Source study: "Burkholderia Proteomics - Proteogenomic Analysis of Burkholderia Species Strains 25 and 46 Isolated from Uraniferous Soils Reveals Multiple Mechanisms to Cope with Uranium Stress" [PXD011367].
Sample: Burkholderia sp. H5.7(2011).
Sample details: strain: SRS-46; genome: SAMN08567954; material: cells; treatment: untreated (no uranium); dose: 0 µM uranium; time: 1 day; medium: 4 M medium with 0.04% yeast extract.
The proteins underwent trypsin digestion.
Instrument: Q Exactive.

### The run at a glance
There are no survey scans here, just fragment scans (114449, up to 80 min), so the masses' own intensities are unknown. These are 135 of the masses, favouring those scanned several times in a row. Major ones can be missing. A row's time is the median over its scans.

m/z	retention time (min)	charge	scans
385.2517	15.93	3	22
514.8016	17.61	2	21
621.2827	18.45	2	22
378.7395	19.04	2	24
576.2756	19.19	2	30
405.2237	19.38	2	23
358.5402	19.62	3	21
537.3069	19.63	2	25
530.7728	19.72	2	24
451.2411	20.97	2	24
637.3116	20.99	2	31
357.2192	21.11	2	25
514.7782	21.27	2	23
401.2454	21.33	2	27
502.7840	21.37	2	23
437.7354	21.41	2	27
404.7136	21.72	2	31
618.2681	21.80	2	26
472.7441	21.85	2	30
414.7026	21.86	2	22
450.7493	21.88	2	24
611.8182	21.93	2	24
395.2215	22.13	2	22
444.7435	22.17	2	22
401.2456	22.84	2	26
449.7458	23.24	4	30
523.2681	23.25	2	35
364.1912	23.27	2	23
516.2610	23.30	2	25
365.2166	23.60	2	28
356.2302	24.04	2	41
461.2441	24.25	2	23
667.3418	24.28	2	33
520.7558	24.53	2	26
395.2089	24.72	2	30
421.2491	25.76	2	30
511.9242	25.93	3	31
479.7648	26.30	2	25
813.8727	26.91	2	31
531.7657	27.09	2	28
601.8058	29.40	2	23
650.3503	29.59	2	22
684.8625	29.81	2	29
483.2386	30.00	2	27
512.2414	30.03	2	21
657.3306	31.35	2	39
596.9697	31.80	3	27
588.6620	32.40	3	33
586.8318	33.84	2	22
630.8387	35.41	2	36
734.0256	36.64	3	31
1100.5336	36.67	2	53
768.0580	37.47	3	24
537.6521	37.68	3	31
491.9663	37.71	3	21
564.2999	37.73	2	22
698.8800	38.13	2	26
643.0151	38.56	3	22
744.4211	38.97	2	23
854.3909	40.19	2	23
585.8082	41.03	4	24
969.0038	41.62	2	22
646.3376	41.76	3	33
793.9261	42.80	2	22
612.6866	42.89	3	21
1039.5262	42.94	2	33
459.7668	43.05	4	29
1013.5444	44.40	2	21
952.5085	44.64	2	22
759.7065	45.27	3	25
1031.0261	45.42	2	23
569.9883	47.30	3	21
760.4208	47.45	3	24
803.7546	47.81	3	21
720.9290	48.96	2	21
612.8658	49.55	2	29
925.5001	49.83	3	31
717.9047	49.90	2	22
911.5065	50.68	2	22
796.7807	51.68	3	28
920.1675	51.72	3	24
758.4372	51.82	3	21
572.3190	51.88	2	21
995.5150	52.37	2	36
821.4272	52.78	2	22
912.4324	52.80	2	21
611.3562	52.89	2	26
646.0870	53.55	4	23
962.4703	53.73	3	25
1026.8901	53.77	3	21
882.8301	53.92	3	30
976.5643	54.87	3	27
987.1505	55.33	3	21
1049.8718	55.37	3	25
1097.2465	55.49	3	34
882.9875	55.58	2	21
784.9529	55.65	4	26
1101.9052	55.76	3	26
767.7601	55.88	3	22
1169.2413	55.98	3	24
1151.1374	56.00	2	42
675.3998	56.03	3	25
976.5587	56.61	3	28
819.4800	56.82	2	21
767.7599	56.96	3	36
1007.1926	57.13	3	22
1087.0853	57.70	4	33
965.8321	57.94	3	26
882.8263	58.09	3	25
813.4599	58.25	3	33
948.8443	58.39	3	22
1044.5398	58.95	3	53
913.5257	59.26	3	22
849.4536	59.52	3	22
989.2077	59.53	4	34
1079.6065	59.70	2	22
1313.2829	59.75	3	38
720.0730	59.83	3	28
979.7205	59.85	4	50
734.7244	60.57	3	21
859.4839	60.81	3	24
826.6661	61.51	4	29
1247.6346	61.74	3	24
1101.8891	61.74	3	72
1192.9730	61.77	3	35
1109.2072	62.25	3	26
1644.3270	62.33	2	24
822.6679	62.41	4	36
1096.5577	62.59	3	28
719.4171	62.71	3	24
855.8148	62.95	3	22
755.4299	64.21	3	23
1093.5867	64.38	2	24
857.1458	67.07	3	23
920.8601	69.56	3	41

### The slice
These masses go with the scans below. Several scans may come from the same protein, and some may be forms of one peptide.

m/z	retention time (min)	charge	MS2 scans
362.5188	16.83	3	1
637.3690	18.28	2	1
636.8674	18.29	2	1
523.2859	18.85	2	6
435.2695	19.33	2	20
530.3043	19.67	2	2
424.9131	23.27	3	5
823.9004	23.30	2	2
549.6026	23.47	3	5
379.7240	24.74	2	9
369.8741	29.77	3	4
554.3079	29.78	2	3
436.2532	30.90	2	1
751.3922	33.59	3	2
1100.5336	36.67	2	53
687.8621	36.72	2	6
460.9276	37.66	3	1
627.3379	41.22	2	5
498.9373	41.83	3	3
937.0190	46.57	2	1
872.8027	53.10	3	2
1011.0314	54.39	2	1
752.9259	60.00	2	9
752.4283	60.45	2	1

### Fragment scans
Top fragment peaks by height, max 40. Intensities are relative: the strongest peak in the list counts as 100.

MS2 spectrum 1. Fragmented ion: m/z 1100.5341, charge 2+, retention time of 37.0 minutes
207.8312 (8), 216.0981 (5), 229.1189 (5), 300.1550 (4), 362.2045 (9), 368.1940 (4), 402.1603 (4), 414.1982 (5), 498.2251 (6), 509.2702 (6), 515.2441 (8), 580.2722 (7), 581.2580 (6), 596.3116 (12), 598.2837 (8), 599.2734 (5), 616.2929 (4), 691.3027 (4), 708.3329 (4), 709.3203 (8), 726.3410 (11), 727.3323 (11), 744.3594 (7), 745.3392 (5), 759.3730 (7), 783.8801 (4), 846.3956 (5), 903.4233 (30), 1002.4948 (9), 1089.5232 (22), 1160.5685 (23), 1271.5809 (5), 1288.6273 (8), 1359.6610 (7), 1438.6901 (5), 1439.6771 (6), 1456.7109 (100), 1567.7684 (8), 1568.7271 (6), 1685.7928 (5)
Suggested sequence: no reliable match

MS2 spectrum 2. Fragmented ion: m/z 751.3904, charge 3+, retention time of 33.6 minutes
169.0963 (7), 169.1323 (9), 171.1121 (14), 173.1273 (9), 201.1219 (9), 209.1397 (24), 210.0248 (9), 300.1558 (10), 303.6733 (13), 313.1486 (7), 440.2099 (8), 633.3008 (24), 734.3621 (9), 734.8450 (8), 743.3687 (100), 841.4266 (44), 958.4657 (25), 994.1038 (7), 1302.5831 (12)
Suggested sequence: VAEASIPVPNTSKPEVPTC(cam)QK, 90%
From: Inclusion body protein (VL15_37215, A0A0J5W9U9, Burkholderia cepacia)
Assignments: b2 (171.11) | int. SI-CO (173.13) | int. SI (201.12) | b3 (300.16) | int. PNT (313.15) | b5-H2O (440.21) | y5 (633.30) | y13-H2O²⁺ (734.36) | y13²⁺ (743.37) | y15²⁺ (841.43) | y8 (958.47)

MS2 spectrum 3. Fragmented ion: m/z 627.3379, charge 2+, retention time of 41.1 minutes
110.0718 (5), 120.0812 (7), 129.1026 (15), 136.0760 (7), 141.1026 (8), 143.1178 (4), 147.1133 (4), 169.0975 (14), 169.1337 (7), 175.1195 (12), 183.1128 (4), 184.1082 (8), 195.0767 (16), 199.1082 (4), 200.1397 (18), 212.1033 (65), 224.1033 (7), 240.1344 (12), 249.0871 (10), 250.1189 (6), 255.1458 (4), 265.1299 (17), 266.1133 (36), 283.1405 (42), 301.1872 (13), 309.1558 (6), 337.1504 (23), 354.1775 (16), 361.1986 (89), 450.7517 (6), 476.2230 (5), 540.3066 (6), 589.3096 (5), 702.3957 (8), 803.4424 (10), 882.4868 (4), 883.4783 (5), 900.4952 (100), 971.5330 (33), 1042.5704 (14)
Suggested sequence: NPAAPTLIDWR, 99%
From: Inclusion body protein (VL15_37215, A0A0J5W9U9, Burkholderia cepacia)
Assignments: int. PA-CO (141.10) | int. PA (169.10) | y1 (175.12) | a2 (184.11) | b2-NH3 (195.08) | int. PT (199.11) | b2 (212.10) | int. PAA (240.13) | a3 (255.15) | b3-H2O (265.13) | b3-NH3 (266.11) | b3 (283.14) | b4-NH3 (337.15) | b4 (354.18) | y2 (361.20) | y7²⁺ (450.75) | y3 (476.22) | int. PTLID (540.31) | y4 (589.31) | y5 (702.40) | y6 (803.44) | y7-H2O (882.49) | y7 (900.50) | y8 (971.53) | y9 (1042.57)

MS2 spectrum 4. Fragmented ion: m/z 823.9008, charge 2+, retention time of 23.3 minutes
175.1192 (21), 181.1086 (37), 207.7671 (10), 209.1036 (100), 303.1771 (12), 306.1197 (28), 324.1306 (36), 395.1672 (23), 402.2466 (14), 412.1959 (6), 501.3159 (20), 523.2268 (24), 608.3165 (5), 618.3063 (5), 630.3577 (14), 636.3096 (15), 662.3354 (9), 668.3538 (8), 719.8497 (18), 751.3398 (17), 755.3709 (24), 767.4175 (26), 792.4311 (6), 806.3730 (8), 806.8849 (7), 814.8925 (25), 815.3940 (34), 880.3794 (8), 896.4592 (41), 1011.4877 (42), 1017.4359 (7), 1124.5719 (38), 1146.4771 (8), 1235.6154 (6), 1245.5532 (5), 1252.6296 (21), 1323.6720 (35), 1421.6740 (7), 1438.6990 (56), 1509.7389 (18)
Suggested sequence: HADAQLDEHEVVQR, 99%
From: GTP-binding protein (E3D37_16780, A0AAX2RQ79, Burkholderia cepacia) (or a close relative)
Assignments: y1 (175.12) | a2 (181.11) | b2 (209.10) | y2 (303.18) | b3-H2O (306.12) | b3 (324.13) | b4 (395.17) | y3 (402.25) | y4 (501.32) | b5 (523.23) | a6 (608.32) | b6-H2O (618.31) | y5 (630.36) | b6 (636.31) | y11²⁺ (662.34) | y12²⁺ (719.85) | b7 (751.34) | y13²⁺ (755.37) | y6 (767.42) | prec-H2O²⁺ (814.89) | prec-NH3²⁺ (815.39) | b8 (880.38) | y7 (896.46) | y8 (1011.49) | b9 (1017.44) | y9 (1124.57) | b10 (1146.48) | y10-NH3 (1235.62) | b11 (1245.55) | y10 (1252.63) | y11 (1323.67) | y12-NH3 (1421.67) | y12 (1438.70) | y13 (1509.74)

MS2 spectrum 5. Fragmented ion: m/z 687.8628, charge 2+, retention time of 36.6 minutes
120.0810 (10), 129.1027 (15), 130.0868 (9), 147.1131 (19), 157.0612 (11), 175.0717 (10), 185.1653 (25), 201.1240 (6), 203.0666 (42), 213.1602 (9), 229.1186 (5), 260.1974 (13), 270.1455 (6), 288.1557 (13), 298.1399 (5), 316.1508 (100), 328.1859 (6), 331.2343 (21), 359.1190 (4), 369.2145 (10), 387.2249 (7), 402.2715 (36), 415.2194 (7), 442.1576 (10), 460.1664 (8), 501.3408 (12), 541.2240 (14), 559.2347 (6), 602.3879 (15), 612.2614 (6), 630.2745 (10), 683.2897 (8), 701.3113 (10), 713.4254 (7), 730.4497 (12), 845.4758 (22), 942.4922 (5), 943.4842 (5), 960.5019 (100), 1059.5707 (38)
Suggested sequence: no peptide assigned

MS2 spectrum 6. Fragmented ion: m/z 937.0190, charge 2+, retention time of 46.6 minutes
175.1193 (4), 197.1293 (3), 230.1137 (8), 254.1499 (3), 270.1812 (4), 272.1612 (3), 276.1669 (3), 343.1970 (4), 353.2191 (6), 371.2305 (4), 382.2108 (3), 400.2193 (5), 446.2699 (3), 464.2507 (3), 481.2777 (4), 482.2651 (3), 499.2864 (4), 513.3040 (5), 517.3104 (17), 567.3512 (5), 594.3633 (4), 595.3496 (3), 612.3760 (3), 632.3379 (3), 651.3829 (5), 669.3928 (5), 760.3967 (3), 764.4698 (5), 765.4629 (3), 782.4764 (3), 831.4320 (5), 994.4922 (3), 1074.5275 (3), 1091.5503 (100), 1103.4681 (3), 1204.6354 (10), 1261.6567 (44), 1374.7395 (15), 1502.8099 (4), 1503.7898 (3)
Suggested sequence: VGLTQLGLPYAQDAGITR, 99%
From: Hsp70 family protein (DPR02_06280, A0AAQ0FF61, Burkholderia cepacia)
Assignments: y1 (175.12) | int. TQ (230.11) | int. GLT-H2O (254.15) | b3 (270.18) | int. GLT (272.16) | y2 (276.17) | int. LTQ (343.20) | b4-H2O (353.22) | b4 (371.23) | int. GLTQ (400.22) | y4 (446.27) | b5-H2O (481.28) | b5-NH3 (482.27) | b5 (499.29) | y5 (517.31) | b6-H2O (594.36) | b6-NH3 (595.35) | b6 (612.38) | y6 (632.34) | b7-H2O (651.38) | b7 (669.39) | y7 (760.40) | b8-H2O (764.47) | b8 (782.48) | y8 (831.43) | y9 (994.49) | y10-NH3 (1074.53) | y10 (1091.55) | y11 (1204.64) | y12 (1261.66) | y13 (1374.74) | y14 (1502.81)

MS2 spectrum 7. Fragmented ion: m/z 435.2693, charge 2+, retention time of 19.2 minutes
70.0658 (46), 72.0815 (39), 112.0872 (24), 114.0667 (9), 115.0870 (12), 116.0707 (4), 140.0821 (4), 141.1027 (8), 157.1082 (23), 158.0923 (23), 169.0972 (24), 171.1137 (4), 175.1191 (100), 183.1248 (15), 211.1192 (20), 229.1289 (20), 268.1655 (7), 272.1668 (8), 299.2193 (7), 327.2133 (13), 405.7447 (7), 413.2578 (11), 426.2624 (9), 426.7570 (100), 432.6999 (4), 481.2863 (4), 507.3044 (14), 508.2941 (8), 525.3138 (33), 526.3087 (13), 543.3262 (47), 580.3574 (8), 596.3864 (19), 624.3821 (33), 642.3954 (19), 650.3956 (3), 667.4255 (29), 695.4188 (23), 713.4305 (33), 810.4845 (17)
Suggested sequence: RAVSIPAR, 95%
From: Uncharacterized protein (E3D37_16345, A0AAX2RN09, Burkholderia cepacia)
Assignments: P immonium (70.07) | V immonium (72.08) | R-NH3 immonium (112.09) | int. PA-CO (141.10) | y1-H2O (157.11) | y1-NH3 (158.09) | int. PA (169.10) | int. AV (171.11) | y1 (175.12) | b2-NH3 (211.12) | y2-NH3 (229.13) | y5²⁺ (272.17) | a3 (299.22) | b3 (327.21) | prec-H2O²⁺ (426.26) | prec-NH3²⁺ (426.76) | y5-H2O (525.31) | y5 (543.33) | a6 (596.39) | b6 (624.38) | y6 (642.40) | a7 (667.43) | b7 (695.42) | y7 (713.43)

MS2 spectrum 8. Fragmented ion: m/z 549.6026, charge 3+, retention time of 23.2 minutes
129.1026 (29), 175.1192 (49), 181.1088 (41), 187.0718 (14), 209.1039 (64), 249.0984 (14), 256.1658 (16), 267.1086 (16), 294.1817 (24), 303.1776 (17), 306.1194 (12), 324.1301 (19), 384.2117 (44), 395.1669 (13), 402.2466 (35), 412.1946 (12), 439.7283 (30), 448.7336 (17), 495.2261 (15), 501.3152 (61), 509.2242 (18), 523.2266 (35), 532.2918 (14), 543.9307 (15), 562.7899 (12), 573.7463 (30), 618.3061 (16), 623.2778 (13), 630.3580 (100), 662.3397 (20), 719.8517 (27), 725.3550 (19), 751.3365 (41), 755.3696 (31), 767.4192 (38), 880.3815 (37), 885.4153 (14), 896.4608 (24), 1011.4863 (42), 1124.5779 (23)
Same neutral mass as scan 4, in a different charge state and at about the same time. Shared peaks include that scan's y5, y6, y7, y8, y9, y11²⁺, y12²⁺ and y13²⁺.
Suggested sequence: HADAQLDEHEVVQR, 99%
From: GTP-binding protein (E3D37_16780, A0AAX2RQ79, Burkholderia cepacia) (or a close relative)
Assignments: y1 (175.12) | a2 (181.11) | int. AD (187.07) | b2 (209.10) | int. EH-H2O (249.10) | int. EH (267.11) | y2 (303.18) | b3-H2O (306.12) | b3 (324.13) | y6²⁺ (384.21) | b4 (395.17) | y3 (402.25) | y7-H2O²⁺ (439.73) | y7²⁺ (448.73) | y4 (501.32) | b9²⁺ (509.22) | b5 (523.23) | prec-NH3³⁺ (543.93) | y9²⁺ (562.79) | b10²⁺ (573.75) | b6-H2O (618.31) | b11²⁺ (623.28) | y5 (630.36) | y11²⁺ (662.34) | y12²⁺ (719.85) | b7 (751.34) | y13²⁺ (755.37) | y6 (767.42) | b8 (880.38) | y7 (896.46) | y8 (1011.49) | y9 (1124.58)

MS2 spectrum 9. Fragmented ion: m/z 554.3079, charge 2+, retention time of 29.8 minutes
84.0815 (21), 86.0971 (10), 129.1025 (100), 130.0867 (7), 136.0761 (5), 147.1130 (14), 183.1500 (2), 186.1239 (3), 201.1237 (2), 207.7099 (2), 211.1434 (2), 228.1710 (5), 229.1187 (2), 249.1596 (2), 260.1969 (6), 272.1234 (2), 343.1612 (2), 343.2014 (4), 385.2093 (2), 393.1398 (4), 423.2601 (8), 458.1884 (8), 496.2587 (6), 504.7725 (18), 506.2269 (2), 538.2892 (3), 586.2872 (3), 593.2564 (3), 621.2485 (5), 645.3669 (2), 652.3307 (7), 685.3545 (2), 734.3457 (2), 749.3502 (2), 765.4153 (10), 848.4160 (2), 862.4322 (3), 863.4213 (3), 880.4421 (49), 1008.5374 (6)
Suggested sequence: VKDINDYLK, 99%
From: Polyribonucleotide nucleotidyltransferase (pnp, A0A0J5WN52, Burkholderia cepacia)
Assignments: K-NH3 immonium (84.08) | L/I immonium (86.10) | y1-H2O (129.10) | y1-NH3 (130.09) | Y immonium (136.08) | y1 (147.11) | int. DI-CO (201.12) | b2-NH3 (211.14) | b2 (228.17) | int. DI (229.12) | y2 (260.20) | int. DIN (343.16) | b3 (343.20) | int. NDY (393.14) | y3 (423.26) | int. DIND (458.19) | y8-NH3²⁺ (496.26) | y8²⁺ (504.77) | int. INDY (506.23) | y4 (538.29) | y5 (652.33) | b6 (685.35) | y6 (765.42) | b7 (848.42) | y7-H2O (862.43) | y7-NH3 (863.42) | y7 (880.44) | y8 (1008.54)

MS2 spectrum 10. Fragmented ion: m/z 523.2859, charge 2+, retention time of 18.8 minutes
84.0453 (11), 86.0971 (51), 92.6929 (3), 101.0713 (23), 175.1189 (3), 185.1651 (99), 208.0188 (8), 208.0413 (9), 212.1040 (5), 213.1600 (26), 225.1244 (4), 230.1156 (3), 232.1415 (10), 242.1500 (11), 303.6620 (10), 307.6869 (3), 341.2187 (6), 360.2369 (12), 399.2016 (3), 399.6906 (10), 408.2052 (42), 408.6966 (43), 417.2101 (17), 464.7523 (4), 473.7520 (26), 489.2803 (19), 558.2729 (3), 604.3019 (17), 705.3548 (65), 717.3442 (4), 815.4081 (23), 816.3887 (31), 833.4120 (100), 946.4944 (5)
Suggested sequence: VIQTDEKGR, 99%
From: Polyribonucleotide nucleotidyltransferase (pnp, A0A0J5WN52, Burkholderia cepacia)
Assignments: E-H2O immonium (84.05) | L/I immonium (86.10) | Q immonium (101.07) | y1 (175.12) | a2 (185.17) | int. QT-H2O (212.10) | b2 (213.16) | int. QT (230.12) | y2 (232.14) | int. IQ (242.15) | b3 (341.22) | y3 (360.24) | b7-NH3²⁺ (399.20) | y7-H2O²⁺ (408.21) | y7-NH3²⁺ (408.70) | y7²⁺ (417.21) | y8-H2O²⁺ (464.75) | y8²⁺ (473.75) | y4 (489.28) | y5 (604.30) | y6 (705.35) | y7-H2O (815.41) | y7-NH3 (816.39) | y7 (833.41) | y8 (946.49)

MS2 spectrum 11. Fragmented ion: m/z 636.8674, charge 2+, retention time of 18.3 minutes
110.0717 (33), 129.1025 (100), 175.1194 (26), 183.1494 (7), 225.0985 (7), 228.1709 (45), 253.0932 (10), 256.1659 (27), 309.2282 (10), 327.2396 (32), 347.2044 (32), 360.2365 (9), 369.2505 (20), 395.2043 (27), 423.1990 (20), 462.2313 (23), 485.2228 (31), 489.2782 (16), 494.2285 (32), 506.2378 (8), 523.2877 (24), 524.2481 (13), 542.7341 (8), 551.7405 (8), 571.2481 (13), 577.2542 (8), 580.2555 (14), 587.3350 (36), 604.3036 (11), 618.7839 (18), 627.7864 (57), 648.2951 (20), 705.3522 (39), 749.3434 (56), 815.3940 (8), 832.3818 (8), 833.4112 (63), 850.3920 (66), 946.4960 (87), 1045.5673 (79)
Against scan 10, the neutral mass is about 227.16 Da heavier. Recurring here: scan 10's y1, y3, y4, y5, y6, y7 and y8. Moved by the same mass, divided by the ion's charge: that scan's y8²⁺ to 587.34 (y10²⁺ here).
Suggested sequence: VKVIQTDEKGR, 99%
From: Polyribonucleotide nucleotidyltransferase (pnp, A0A0J5WN52, Burkholderia cepacia)
Assignments: y1 (175.12) | b2 (228.17) | b3-H2O (309.23) | b3 (327.24) | y3 (360.24) | y4 (489.28) | y9²⁺ (523.29) | y10²⁺ (587.34) | y5 (604.30) | y6 (705.35) | y7-H2O (815.39) | y7 (833.41) | y8 (946.50) | y9 (1045.57)
Probably co-isolated: LGDHTTADDATR [z=2] - y3 (347.20) | b4 (423.20) | y4 (462.23) | b5 (524.25) | y5 (577.25) | y6 (648.30) | y7 (749.34) | y8 (850.39)

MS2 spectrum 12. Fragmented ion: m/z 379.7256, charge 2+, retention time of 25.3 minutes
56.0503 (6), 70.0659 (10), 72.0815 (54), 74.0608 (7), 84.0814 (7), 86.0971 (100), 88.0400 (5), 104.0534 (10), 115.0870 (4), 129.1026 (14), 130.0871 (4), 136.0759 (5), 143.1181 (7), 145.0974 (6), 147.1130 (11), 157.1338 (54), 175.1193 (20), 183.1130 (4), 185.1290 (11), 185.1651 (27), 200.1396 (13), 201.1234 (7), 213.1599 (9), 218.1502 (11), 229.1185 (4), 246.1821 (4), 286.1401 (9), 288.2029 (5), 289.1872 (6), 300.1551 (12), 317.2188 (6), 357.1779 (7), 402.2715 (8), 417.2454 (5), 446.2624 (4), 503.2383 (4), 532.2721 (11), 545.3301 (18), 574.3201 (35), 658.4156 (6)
Suggested sequence: ALGDLAAK, 85%
From: GTP-binding protein (E3D37_16780, A0AAX2RQ79, Burkholderia cepacia)
Assignments: K-NH3 immonium (84.08) | L/I immonium (86.10) | D immonium (88.04) | y1-H2O (129.10) | y1-NH3 (130.09) | y1 (147.11) | a2 (157.13) | b2 (185.13) | y2-H2O (200.14) | y2-NH3 (201.12) | y2 (218.15) | int. DL (229.12) | int. LGD (286.14) | y3 (289.19) | int. DLA (300.16) | b4 (357.18) | y4 (402.27) | y6 (574.32)

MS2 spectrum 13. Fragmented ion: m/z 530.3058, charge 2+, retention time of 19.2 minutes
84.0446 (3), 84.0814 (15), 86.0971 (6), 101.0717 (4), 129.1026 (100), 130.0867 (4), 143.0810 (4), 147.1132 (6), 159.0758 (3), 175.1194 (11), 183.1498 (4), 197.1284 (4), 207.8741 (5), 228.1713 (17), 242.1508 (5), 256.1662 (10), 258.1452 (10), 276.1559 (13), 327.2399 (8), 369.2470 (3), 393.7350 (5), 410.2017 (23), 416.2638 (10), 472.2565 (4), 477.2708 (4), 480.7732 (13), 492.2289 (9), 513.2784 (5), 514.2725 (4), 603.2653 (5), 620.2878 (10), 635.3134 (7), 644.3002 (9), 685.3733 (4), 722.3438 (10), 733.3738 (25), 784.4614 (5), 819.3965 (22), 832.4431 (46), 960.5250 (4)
Against scan 11, this peptide measures about 213.12 Da lighter. The peaks in common include that scan's b2 and b3. Moved by the same mass: that scan's y3 to 147.11 (y1 here), y4 to 276.16 (y2 here), y6 to 492.23 (y4 here), y7 to 620.29 (y5 here), y8 to 733.37 (y6 here).
Suggested sequence: VKVIQTDEK, 99%
From: Polyribonucleotide nucleotidyltransferase (pnp, A0A0J5WN52, Burkholderia cepacia)
Assignments: E-H2O immonium (84.04) | K-NH3 immonium (84.08) | L/I immonium (86.10) | Q immonium (101.07) | y1-H2O (129.10) | y1-NH3 (130.09) | y1 (147.11) | b2 (228.17) | y2-H2O (258.15) | y2 (276.16) | b3 (327.24) | y8-NH3²⁺ (472.26) | y8²⁺ (480.77) | y4 (492.23) | y5-NH3 (603.27) | y5 (620.29) | y6 (733.37) | b7 (784.46) | y7 (832.44)
Probably co-isolated: AAVPSGASTGSR [z=2] - b2 (143.08) | y1 (175.12) | b3 (242.15) | y7 (635.31) | y8 (722.34) | y9 (819.40)

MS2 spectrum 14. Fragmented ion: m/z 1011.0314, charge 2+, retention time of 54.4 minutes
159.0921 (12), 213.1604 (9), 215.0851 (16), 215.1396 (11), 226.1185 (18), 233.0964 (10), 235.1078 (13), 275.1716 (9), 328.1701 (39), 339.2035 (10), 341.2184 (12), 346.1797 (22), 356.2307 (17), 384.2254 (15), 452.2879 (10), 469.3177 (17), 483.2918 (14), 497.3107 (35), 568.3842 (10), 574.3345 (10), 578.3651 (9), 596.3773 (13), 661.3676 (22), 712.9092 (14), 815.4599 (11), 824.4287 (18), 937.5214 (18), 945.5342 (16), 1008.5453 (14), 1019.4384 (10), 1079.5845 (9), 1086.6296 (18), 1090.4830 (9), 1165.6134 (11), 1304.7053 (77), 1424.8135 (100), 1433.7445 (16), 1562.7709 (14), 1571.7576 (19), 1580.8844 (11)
Suggested sequence: MTLLEEPQAALYSWIQK, 99%
From: Hsp70 family protein (DPR02_06280, A0AAQ0FF61, Burkholderia cepacia)
Assignments: W immonium (159.09) | b2-H2O (215.09) | int. TL (215.14) | int. PQ (226.12) | b2 (233.10) | y2 (275.17) | b3-H2O (328.17) | b3 (346.18) | int. QAAL (384.23) | y4 (574.33) | y5 (661.37) | y6 (824.43) | y7 (937.52) | y8 (1008.55) | y9 (1079.58) | y11 (1304.71) | y12 (1433.74) | y13 (1562.77)
Probably co-isolated: IVAGVGVPQISAIANVAEALK [z=2] - b2 (213.16) | b4 (341.22) | b6 (497.31) | b7 (596.38) | y8 (815.46) | y14 (1424.81)

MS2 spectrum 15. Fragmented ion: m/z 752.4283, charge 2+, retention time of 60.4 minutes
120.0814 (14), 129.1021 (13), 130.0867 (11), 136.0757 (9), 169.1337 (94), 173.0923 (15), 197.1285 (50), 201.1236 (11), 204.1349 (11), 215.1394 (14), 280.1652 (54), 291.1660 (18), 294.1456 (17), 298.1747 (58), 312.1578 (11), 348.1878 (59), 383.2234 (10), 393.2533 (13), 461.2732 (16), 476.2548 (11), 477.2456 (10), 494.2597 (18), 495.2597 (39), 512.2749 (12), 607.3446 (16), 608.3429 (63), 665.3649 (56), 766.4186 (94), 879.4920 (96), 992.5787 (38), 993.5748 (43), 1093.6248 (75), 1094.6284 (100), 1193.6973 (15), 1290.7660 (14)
Suggested sequence: (ac)-ATPVTILTGFLGSGK, 99%
From: GTP-binding protein (E3D37_16780, A0AAX2RQ79, Burkholderia cepacia)
Assignments: F immonium (120.08) | y1-H2O (129.10) | y1-NH3 (130.09) | int. PV-CO (169.13) | int. PV (197.13) | int. VT (201.12) | y2 (204.13) | int. TI (215.14) | int. TPV-H2O (280.17) | y3 (291.17) | b3-H2O (294.15) | int. TPV (298.17) | b3 (312.16) | y4 (348.19) | y5 (461.27) | b5-H2O (494.26) | b5 (512.27) | b6-H2O (607.34) | y6 (608.34) | y7 (665.36) | y8 (766.42) | y9 (879.49) | y10 (992.58) | y10+i (993.57) | y11 (1093.62) | y11+i (1094.63)

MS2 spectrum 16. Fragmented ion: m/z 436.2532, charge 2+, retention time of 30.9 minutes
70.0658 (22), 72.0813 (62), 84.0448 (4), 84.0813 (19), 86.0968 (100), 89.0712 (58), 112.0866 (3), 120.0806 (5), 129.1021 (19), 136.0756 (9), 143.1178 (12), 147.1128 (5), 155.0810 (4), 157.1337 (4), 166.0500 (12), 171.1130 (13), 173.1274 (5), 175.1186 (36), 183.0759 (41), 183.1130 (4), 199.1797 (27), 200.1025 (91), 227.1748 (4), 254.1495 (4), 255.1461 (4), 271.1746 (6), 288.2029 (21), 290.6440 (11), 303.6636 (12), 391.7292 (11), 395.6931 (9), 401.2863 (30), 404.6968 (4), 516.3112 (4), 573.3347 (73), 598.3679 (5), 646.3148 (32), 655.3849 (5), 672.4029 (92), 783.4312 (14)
Suggested sequence: AQVGDLIR, 99%
From: Inclusion body protein (VL15_37215, A0A0J5W9U9, Burkholderia cepacia)
Assignments: V immonium (72.08) | Q-NH3 immonium (84.04) | L/I immonium (86.10) | R-NH3 immonium (112.09) | y1 (175.12) | b2-NH3 (183.08) | int. LI-CO (199.18) | b2 (200.10) | int. LI (227.17) | a3 (271.17) | y2 (288.20) | y7-H2O²⁺ (391.73) | y3 (401.29) | y4 (516.31) | y5 (573.33) | y6 (672.40) | y7-NH3 (783.43)

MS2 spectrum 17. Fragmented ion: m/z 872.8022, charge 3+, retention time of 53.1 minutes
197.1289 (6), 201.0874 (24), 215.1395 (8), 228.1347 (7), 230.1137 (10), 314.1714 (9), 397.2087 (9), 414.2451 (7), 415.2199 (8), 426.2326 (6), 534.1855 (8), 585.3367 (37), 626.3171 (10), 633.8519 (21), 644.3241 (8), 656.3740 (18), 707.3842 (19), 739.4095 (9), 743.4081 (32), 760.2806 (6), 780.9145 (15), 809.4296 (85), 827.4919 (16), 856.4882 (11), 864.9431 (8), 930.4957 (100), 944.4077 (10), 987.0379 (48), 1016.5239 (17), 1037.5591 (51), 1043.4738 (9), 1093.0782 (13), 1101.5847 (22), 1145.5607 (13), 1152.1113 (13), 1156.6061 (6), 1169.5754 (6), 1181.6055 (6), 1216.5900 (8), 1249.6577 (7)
Suggested sequence: AELTQTILEGFFPQVDAAARPVSR, 90%
From: Hsp70 family protein (DPR02_06280, A0AAQ0FF61, Burkholderia cepacia)
Assignments: int. PV (197.13) | b2 (201.09) | int. LT (215.14) | int. QV (228.13) | int. TQ (230.11) | b3 (314.17) | b4-H2O (397.21) | y8²⁺ (414.25) | b4 (415.22) | b6-H2O (626.32) | y12²⁺ (633.85) | b6 (644.32) | y13²⁺ (707.38) | b7-H2O (739.41) | y14²⁺ (780.91) | y15²⁺ (809.43) | y8 (827.49) | y16-H2O²⁺ (864.94) | y17²⁺ (930.50) | y18²⁺ (987.04) | y19²⁺ (1037.56) | y20-NH3²⁺ (1093.08) | y20²⁺ (1101.58) | y21²⁺ (1152.11) | y12-NH3 (1249.66)

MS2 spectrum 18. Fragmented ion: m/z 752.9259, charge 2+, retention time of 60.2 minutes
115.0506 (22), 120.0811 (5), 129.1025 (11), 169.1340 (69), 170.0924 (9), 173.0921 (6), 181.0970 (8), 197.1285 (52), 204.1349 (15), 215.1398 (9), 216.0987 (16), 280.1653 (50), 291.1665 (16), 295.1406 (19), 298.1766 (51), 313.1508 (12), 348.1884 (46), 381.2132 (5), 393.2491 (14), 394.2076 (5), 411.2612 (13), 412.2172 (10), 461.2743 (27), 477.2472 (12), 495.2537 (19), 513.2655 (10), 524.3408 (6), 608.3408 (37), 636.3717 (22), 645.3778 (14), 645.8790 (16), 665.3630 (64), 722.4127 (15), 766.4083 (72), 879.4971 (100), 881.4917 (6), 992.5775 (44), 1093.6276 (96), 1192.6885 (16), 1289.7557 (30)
Against scan 15, the neutral mass is about 1.00 Da heavier. Recurring here: that scan's y4, y5, y6, y7, y8, y9, y10 and y11. Moved by the same mass: scan 15's b3 to 313.15, b5 to 513.27.
Suggested sequence: (carb)-ATPVTILTGFLGSGK, 70%
From: GTP-binding protein (E3D37_16780, A0AAX2RQ79, Burkholderia cepacia), if the peptide is right
Assignments: b1 (115.05) | F immonium (120.08) | y1-H2O (129.10) | int. PV-CO (169.13) | int. PV (197.13) | y2 (204.13) | int. TI (215.14) | b2 (216.10) | int. TPV-H2O (280.17) | y3 (291.17) | b3-H2O (295.14) | int. TPV (298.18) | b3 (313.15) | y4 (348.19) | b4-H2O (394.21) | int. PVTI (411.26) | b4 (412.22) | y5 (461.27) | b5-H2O (495.25) | b5 (513.27) | y6 (608.34) | y13-H2O²⁺ (636.37) | y13²⁺ (645.38) | y13²⁺+i (645.88) | y7 (665.36) | y8 (766.41) | y9 (879.50) | y10 (992.58) | y11 (1093.63) | y12 (1192.69) | y13 (1289.76)

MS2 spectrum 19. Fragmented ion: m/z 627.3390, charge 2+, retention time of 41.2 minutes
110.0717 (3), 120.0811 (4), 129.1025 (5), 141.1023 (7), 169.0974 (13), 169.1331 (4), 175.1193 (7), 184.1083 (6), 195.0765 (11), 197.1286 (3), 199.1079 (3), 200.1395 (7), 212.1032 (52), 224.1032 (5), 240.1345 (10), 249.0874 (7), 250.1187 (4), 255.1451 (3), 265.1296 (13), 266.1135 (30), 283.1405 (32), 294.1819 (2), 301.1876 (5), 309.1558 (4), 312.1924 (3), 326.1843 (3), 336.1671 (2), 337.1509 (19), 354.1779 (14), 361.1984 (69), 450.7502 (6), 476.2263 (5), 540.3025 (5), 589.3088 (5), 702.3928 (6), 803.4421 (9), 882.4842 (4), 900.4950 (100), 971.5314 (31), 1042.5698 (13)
The same precursor as scan 3 and at about the same time. The peaks in common include that scan's y3, y4, y5, y6, y7, y7²⁺, y8 and y9.
Suggested sequence: NPAAPTLIDWR, 99%
From: Inclusion body protein (VL15_37215, A0A0J5W9U9, Burkholderia cepacia)
Assignments: int. PA-CO (141.10) | int. PA (169.10) | y1 (175.12) | a2 (184.11) | b2-NH3 (195.08) | int. PT (199.11) | b2 (212.10) | int. PAA (240.13) | a3 (255.15) | b3-H2O (265.13) | b3-NH3 (266.11) | b3 (283.14) | int. PTL-H2O (294.18) | int. PTL (312.19) | a4 (326.18) | b4-H2O (336.17) | b4-NH3 (337.15) | b4 (354.18) | y2 (361.20) | y7²⁺ (450.75) | y3 (476.23) | int. PTLID (540.30) | y4 (589.31) | y5 (702.39) | y6 (803.44) | y7-H2O (882.48) | y7 (900.50) | y8 (971.53) | y9 (1042.57)

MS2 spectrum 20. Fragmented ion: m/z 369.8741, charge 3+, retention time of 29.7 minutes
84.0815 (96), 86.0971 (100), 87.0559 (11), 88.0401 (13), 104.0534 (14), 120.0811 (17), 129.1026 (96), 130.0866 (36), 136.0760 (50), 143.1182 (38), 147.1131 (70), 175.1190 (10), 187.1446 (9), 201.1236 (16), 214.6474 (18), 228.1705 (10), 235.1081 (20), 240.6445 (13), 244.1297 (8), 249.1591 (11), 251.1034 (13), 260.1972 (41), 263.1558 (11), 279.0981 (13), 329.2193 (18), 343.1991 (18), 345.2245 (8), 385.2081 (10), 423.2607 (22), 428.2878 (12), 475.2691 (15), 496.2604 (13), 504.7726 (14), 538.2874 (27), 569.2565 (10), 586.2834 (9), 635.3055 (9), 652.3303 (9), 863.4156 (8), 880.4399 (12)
The same neutral mass as scan 9, at another charge and at about the same time. Shared peaks include scan 9's b3, y1, y2, y3, y4, y5, y7 and y8²⁺.
Suggested sequence: VKDINDYLK, 99%
From: Polyribonucleotide nucleotidyltransferase (pnp, A0A0J5WN52, Burkholderia cepacia)
Assignments: K-NH3 immonium (84.08) | L/I immonium (86.10) | N immonium (87.06) | D immonium (88.04) | y1-H2O (129.10) | y1-NH3 (130.09) | Y immonium (136.08) | y1 (147.11) | b2 (228.17) | int. KD (244.13) | int. DY-CO (251.10) | y2 (260.20) | int. DY (279.10) | b3 (343.20) | y3 (423.26) | y8-NH3²⁺ (496.26) | y8²⁺ (504.77) | y4 (538.29) | y5-NH3 (635.31) | y5 (652.33) | y7-NH3 (863.42) | y7 (880.44)

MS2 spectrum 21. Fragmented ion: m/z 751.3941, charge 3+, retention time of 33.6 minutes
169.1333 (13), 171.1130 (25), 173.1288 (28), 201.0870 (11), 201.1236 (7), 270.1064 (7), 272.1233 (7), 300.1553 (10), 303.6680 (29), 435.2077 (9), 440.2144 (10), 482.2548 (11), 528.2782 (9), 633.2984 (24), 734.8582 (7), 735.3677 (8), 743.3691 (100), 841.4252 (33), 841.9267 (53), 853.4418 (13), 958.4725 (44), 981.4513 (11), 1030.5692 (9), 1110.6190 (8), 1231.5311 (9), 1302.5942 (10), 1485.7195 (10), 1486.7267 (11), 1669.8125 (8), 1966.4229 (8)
The same precursor as scan 2 and at about the same time. Shared peaks include scan 2's b2, b3, y5, y8, y13²⁺ and y15²⁺.
Suggested sequence: VAEASIPVPNTSKPEVPTC(cam)QK, 90%
From: Inclusion body protein (VL15_37215, A0A0J5W9U9, Burkholderia cepacia)
Assignments: b2 (171.11) | int. SI-CO (173.13) | int. AE (201.09) | int. SI (201.12) | int. AEA (272.12) | b3 (300.16) | y3 (435.21) | b5-H2O (440.21) | int. PNTSK (528.28) | y5 (633.30) | y13-NH3²⁺ (734.86) | y13²⁺ (743.37) | y15²⁺ (841.43) | y15²⁺+i (841.93) | y8 (958.47) | y13 (1485.72) | y13+i (1486.73)

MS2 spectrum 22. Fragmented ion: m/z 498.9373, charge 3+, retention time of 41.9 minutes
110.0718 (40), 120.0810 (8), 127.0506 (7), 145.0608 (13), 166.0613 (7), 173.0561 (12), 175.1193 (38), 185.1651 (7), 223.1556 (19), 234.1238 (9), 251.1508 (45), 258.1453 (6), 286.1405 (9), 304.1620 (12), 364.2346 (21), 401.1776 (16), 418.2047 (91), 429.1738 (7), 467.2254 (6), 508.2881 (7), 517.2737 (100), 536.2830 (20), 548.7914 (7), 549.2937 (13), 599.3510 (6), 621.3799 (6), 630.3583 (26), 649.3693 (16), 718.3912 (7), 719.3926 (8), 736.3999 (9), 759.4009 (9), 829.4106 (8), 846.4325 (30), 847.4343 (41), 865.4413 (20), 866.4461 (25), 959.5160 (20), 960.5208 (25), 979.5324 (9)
Suggested sequence: DGLLHISEIVNER, 99%
From: Polyribonucleotide nucleotidyltransferase (pnp, A0A0J5WN52, Burkholderia cepacia)
Assignments: H immonium (110.07) | a2 (145.06) | b2 (173.06) | y1 (175.12) | int. LH-CO (223.16) | int. LH (251.15) | a3 (258.15) | b3 (286.14) | y2 (304.16) | int. LLH (364.23) | y3-NH3 (401.18) | y3 (418.20) | int. HISE (467.23) | a5 (508.29) | y4 (517.27) | b5 (536.28) | y9²⁺ (548.79) | y5 (630.36) | b6 (649.37) | b7-H2O (718.39) | b7 (736.40) | y6 (759.40) | y7-NH3 (829.41) | y7 (846.43) | b8-H2O (847.43) | b8 (865.44) | y8 (959.52) | b9-H2O (960.52)

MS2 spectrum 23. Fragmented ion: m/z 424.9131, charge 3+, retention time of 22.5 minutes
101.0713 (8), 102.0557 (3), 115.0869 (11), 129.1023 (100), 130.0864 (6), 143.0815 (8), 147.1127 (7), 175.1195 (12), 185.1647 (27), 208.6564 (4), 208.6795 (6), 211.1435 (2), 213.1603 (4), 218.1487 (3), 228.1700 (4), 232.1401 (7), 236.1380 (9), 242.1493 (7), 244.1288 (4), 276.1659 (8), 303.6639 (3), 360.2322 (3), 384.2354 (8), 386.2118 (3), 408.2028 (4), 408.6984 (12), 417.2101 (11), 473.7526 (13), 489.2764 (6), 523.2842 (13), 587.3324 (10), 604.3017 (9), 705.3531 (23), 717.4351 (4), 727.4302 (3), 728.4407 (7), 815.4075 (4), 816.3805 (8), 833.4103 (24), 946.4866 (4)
Same neutral mass as scan 11, in a different charge state, but 4 min later. The peaks in common include that scan's y3, y4, y5, y6, y7, y8, y9²⁺ and y10²⁺.
Suggested sequence: VKVIQTDEKGR, 99%
From: Polyribonucleotide nucleotidyltransferase (pnp, A0A0J5WN52, Burkholderia cepacia)
Assignments: Q immonium (101.07) | E immonium (102.06) | y1 (175.12) | int. VI-CO (185.16) | b2-NH3 (211.14) | int. VI (213.16) | b2 (228.17) | y2 (232.14) | y4-H2O²⁺ (236.14) | int. IQ (242.15) | y3 (360.23) | y7-H2O²⁺ (408.20) | y7-NH3²⁺ (408.70) | y7²⁺ (417.21) | y8²⁺ (473.75) | y4 (489.28) | y9²⁺ (523.28) | y10²⁺ (587.33) | y5 (604.30) | y6 (705.35) | y7-H2O (815.41) | y7-NH3 (816.38) | y7 (833.41) | y8 (946.49)

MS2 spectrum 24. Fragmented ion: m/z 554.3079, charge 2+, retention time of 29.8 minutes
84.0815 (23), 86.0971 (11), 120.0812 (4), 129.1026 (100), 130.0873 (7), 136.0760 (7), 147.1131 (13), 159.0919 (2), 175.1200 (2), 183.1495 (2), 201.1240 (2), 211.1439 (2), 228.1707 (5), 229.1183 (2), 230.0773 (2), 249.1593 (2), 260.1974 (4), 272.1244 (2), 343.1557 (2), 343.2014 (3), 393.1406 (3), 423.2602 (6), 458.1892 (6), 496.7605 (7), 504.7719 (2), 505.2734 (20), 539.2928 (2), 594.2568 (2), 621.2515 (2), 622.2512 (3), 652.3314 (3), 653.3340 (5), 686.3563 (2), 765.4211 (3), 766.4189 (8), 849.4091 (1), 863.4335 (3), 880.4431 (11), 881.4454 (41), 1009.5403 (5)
The same precursor as scan 9 and at about the same time. Shared peaks include scan 9's b3, y1, y2, y3, y5, y6, y7 and y8²⁺.
Suggested sequence: VKDINDYLK, 99%
From: Polyribonucleotide nucleotidyltransferase (pnp, A0A0J5WN52, Burkholderia cepacia)
Assignments: K-NH3 immonium (84.08) | L/I immonium (86.10) | y1-H2O (129.10) | y1-NH3 (130.09) | Y immonium (136.08) | y1 (147.11) | b2-NH3 (211.14) | b2 (228.17) | y2 (260.20) | b3 (343.20) | int. NDY (393.14) | y3 (423.26) | int. DIND (458.19) | y8²⁺ (504.77) | y5 (652.33) | y6 (765.42) | y7 (880.44)

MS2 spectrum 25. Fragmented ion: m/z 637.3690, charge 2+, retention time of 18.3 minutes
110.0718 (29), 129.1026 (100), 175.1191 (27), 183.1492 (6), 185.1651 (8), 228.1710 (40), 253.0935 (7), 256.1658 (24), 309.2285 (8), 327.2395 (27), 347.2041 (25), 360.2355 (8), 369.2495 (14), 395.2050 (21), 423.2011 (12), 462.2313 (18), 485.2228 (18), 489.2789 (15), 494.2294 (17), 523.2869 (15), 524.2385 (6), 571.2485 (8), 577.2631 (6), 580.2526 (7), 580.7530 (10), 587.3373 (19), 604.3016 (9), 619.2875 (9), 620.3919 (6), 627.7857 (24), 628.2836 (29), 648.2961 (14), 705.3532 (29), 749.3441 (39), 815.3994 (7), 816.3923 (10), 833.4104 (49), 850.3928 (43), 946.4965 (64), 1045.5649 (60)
Suggested sequence: VKVIQTDEKGR as its M+1 isotope, 99%
From: Polyribonucleotide nucleotidyltransferase (pnp, A0A0J5WN52, Burkholderia cepacia)
Assignments: y1 (175.12) | b2 (228.17) | b3-H2O (309.23) | b3 (327.24) | y3 (360.24) | y4 (489.28) | y9²⁺ (523.29) | y10²⁺ (587.34) | y5 (604.30) | y6 (705.35) | y7-H2O (815.40) | y7-NH3 (816.39) | y7 (833.41) | y8 (946.50) | y9 (1045.56)

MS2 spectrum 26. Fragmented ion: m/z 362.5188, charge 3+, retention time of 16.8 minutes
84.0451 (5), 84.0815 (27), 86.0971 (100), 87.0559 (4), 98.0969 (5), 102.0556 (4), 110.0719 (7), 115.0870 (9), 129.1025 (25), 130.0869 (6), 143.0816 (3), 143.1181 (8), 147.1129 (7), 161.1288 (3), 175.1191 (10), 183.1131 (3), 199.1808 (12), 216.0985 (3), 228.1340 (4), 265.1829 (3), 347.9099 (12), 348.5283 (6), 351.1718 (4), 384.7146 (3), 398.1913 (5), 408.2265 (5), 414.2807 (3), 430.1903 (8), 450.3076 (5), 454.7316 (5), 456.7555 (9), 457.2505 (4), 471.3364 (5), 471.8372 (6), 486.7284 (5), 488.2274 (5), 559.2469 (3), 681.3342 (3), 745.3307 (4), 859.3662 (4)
Suggested sequence: ILNEQHGM(ox)K, 99%
From: GTP-binding protein (E3D37_16780, A0AAX2RQ79, Burkholderia cepacia)
Assignments: E-H2O immonium (84.05) | K-NH3 immonium (84.08) | L/I immonium (86.10) | N immonium (87.06) | E immonium (102.06) | H immonium (110.07) | y1-H2O (129.10) | y1-NH3 (130.09) | y1 (147.11) | a2 (199.18) | int. LN (228.13) | y3 (351.17) | y7-CH4SO²⁺ (398.19) | y7²⁺ (430.19) | y8-CH4SO²⁺ (454.73) | y8²⁺ (486.73) | y4 (488.23) | y6-CH4SO (681.33) | y6 (745.33) | y7 (859.37)

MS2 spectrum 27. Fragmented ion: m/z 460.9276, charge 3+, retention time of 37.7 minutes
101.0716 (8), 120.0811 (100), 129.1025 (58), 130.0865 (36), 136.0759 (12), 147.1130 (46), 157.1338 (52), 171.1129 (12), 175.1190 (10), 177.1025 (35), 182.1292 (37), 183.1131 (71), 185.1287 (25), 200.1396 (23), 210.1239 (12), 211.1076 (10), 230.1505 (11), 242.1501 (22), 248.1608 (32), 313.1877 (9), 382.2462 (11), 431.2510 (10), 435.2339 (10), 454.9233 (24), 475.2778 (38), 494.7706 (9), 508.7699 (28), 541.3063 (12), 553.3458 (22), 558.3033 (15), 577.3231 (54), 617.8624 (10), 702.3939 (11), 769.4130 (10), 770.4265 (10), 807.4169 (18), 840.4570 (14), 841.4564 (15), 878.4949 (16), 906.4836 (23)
Suggested sequence: QVGFADRLFVTK, 99%
From: a variant or close relative of GTP-binding protein (E3D37_16780, A0AAX2RQ79, Burkholderia cepacia)
Assignments: a1 (101.07) | F immonium (120.08) | y1-H2O (129.10) | y1-NH3 (130.09) | y1 (147.11) | a2 (200.14) | b2-H2O (210.12) | b2-NH3 (211.11) | y2-H2O (230.15) | y2 (248.16) | y6²⁺ (382.25) | b8-H2O²⁺ (435.23) | prec-H2O³⁺ (454.92) | y8²⁺ (475.28) | b9-H2O²⁺ (508.77) | b10-H2O²⁺ (558.30) | y10²⁺ (577.32)

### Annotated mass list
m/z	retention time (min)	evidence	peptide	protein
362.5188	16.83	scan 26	ILNEQHGM(ox)K	GTP-binding protein (A0AAX2RQ79)
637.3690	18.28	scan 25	VKVIQTDEKGR as its M+1 isotope	pnp
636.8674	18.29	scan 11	VKVIQTDEKGR	pnp
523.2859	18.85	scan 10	VIQTDEKGR	pnp
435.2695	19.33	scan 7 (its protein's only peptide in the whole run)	RAVSIPAR	Uncharacterized protein (A0AAX2RN09) (rests on one peptide)
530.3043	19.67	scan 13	VKVIQTDEK	pnp
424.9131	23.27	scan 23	VKVIQTDEKGR	pnp
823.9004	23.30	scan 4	HADAQLDEHEVVQR	GTP-binding protein (A0AAX2RQ79) (or a close relative)
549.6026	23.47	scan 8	HADAQLDEHEVVQR	GTP-binding protein (A0AAX2RQ79) (or a close relative)
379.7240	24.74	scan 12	ALGDLAAK	GTP-binding protein (A0AAX2RQ79)
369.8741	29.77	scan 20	VKDINDYLK	pnp
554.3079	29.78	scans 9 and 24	VKDINDYLK	pnp
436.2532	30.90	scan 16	AQVGDLIR	Inclusion body protein (A0A0J5W9U9)
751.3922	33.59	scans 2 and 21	VAEASIPVPNTSKPEVPTC(cam)QK	Inclusion body protein (A0A0J5W9U9)
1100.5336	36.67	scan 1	no label	-
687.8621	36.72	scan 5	no label	-
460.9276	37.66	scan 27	QVGFADRLFVTK	a variant or close relative of GTP-binding protein (A0AAX2RQ79)
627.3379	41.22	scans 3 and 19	NPAAPTLIDWR	Inclusion body protein (A0A0J5W9U9)
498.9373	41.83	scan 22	DGLLHISEIVNER	pnp
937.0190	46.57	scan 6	VGLTQLGLPYAQDAGITR	Hsp70 family protein (A0AAQ0FF61)
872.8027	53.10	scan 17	AELTQTILEGFFPQVDAAARPVSR	Hsp70 family protein (A0AAQ0FF61)
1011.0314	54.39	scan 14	MTLLEEPQAALYSWIQK	Hsp70 family protein (A0AAQ0FF61)
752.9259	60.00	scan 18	(carb)-ATPVTILTGFLGSGK (uncertain)	GTP-binding protein (A0AAX2RQ79), if the peptide is right
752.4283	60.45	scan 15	(ac)-ATPVTILTGFLGSGK	GTP-binding protein (A0AAX2RQ79)

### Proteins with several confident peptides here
- Scans 2, 3, 16, 19 and 21: 3 peptides of Inclusion body protein (VL15_37215, A0A0J5W9U9, Burkholderia cepacia). These scans cover residues 26-36, 60-67 and 102-122 of its 167 residues.
- Scans 4, 8, 12, 15, 26 and 27: 5 peptides of GTP-binding protein (E3D37_16780, A0AAX2RQ79, Burkholderia cepacia) or of its close relatives. Scan 18 may belong here too.
- Scans 6, 14 and 17: 3 peptides of Hsp70 family protein (DPR02_06280, A0AAQ0FF61, Burkholderia cepacia). These scans cover residues 188-204, 331-354 and 357-374 of its 613 residues.
- Scans 9, 10, 11, 13, 20, 22, 23, 24 and 25: 5 peptides of Polyribonucleotide nucleotidyltransferase (pnp, A0A0J5WN52, Burkholderia cepacia). These scans cover residues 653-674 and 681-691 of its 715 residues.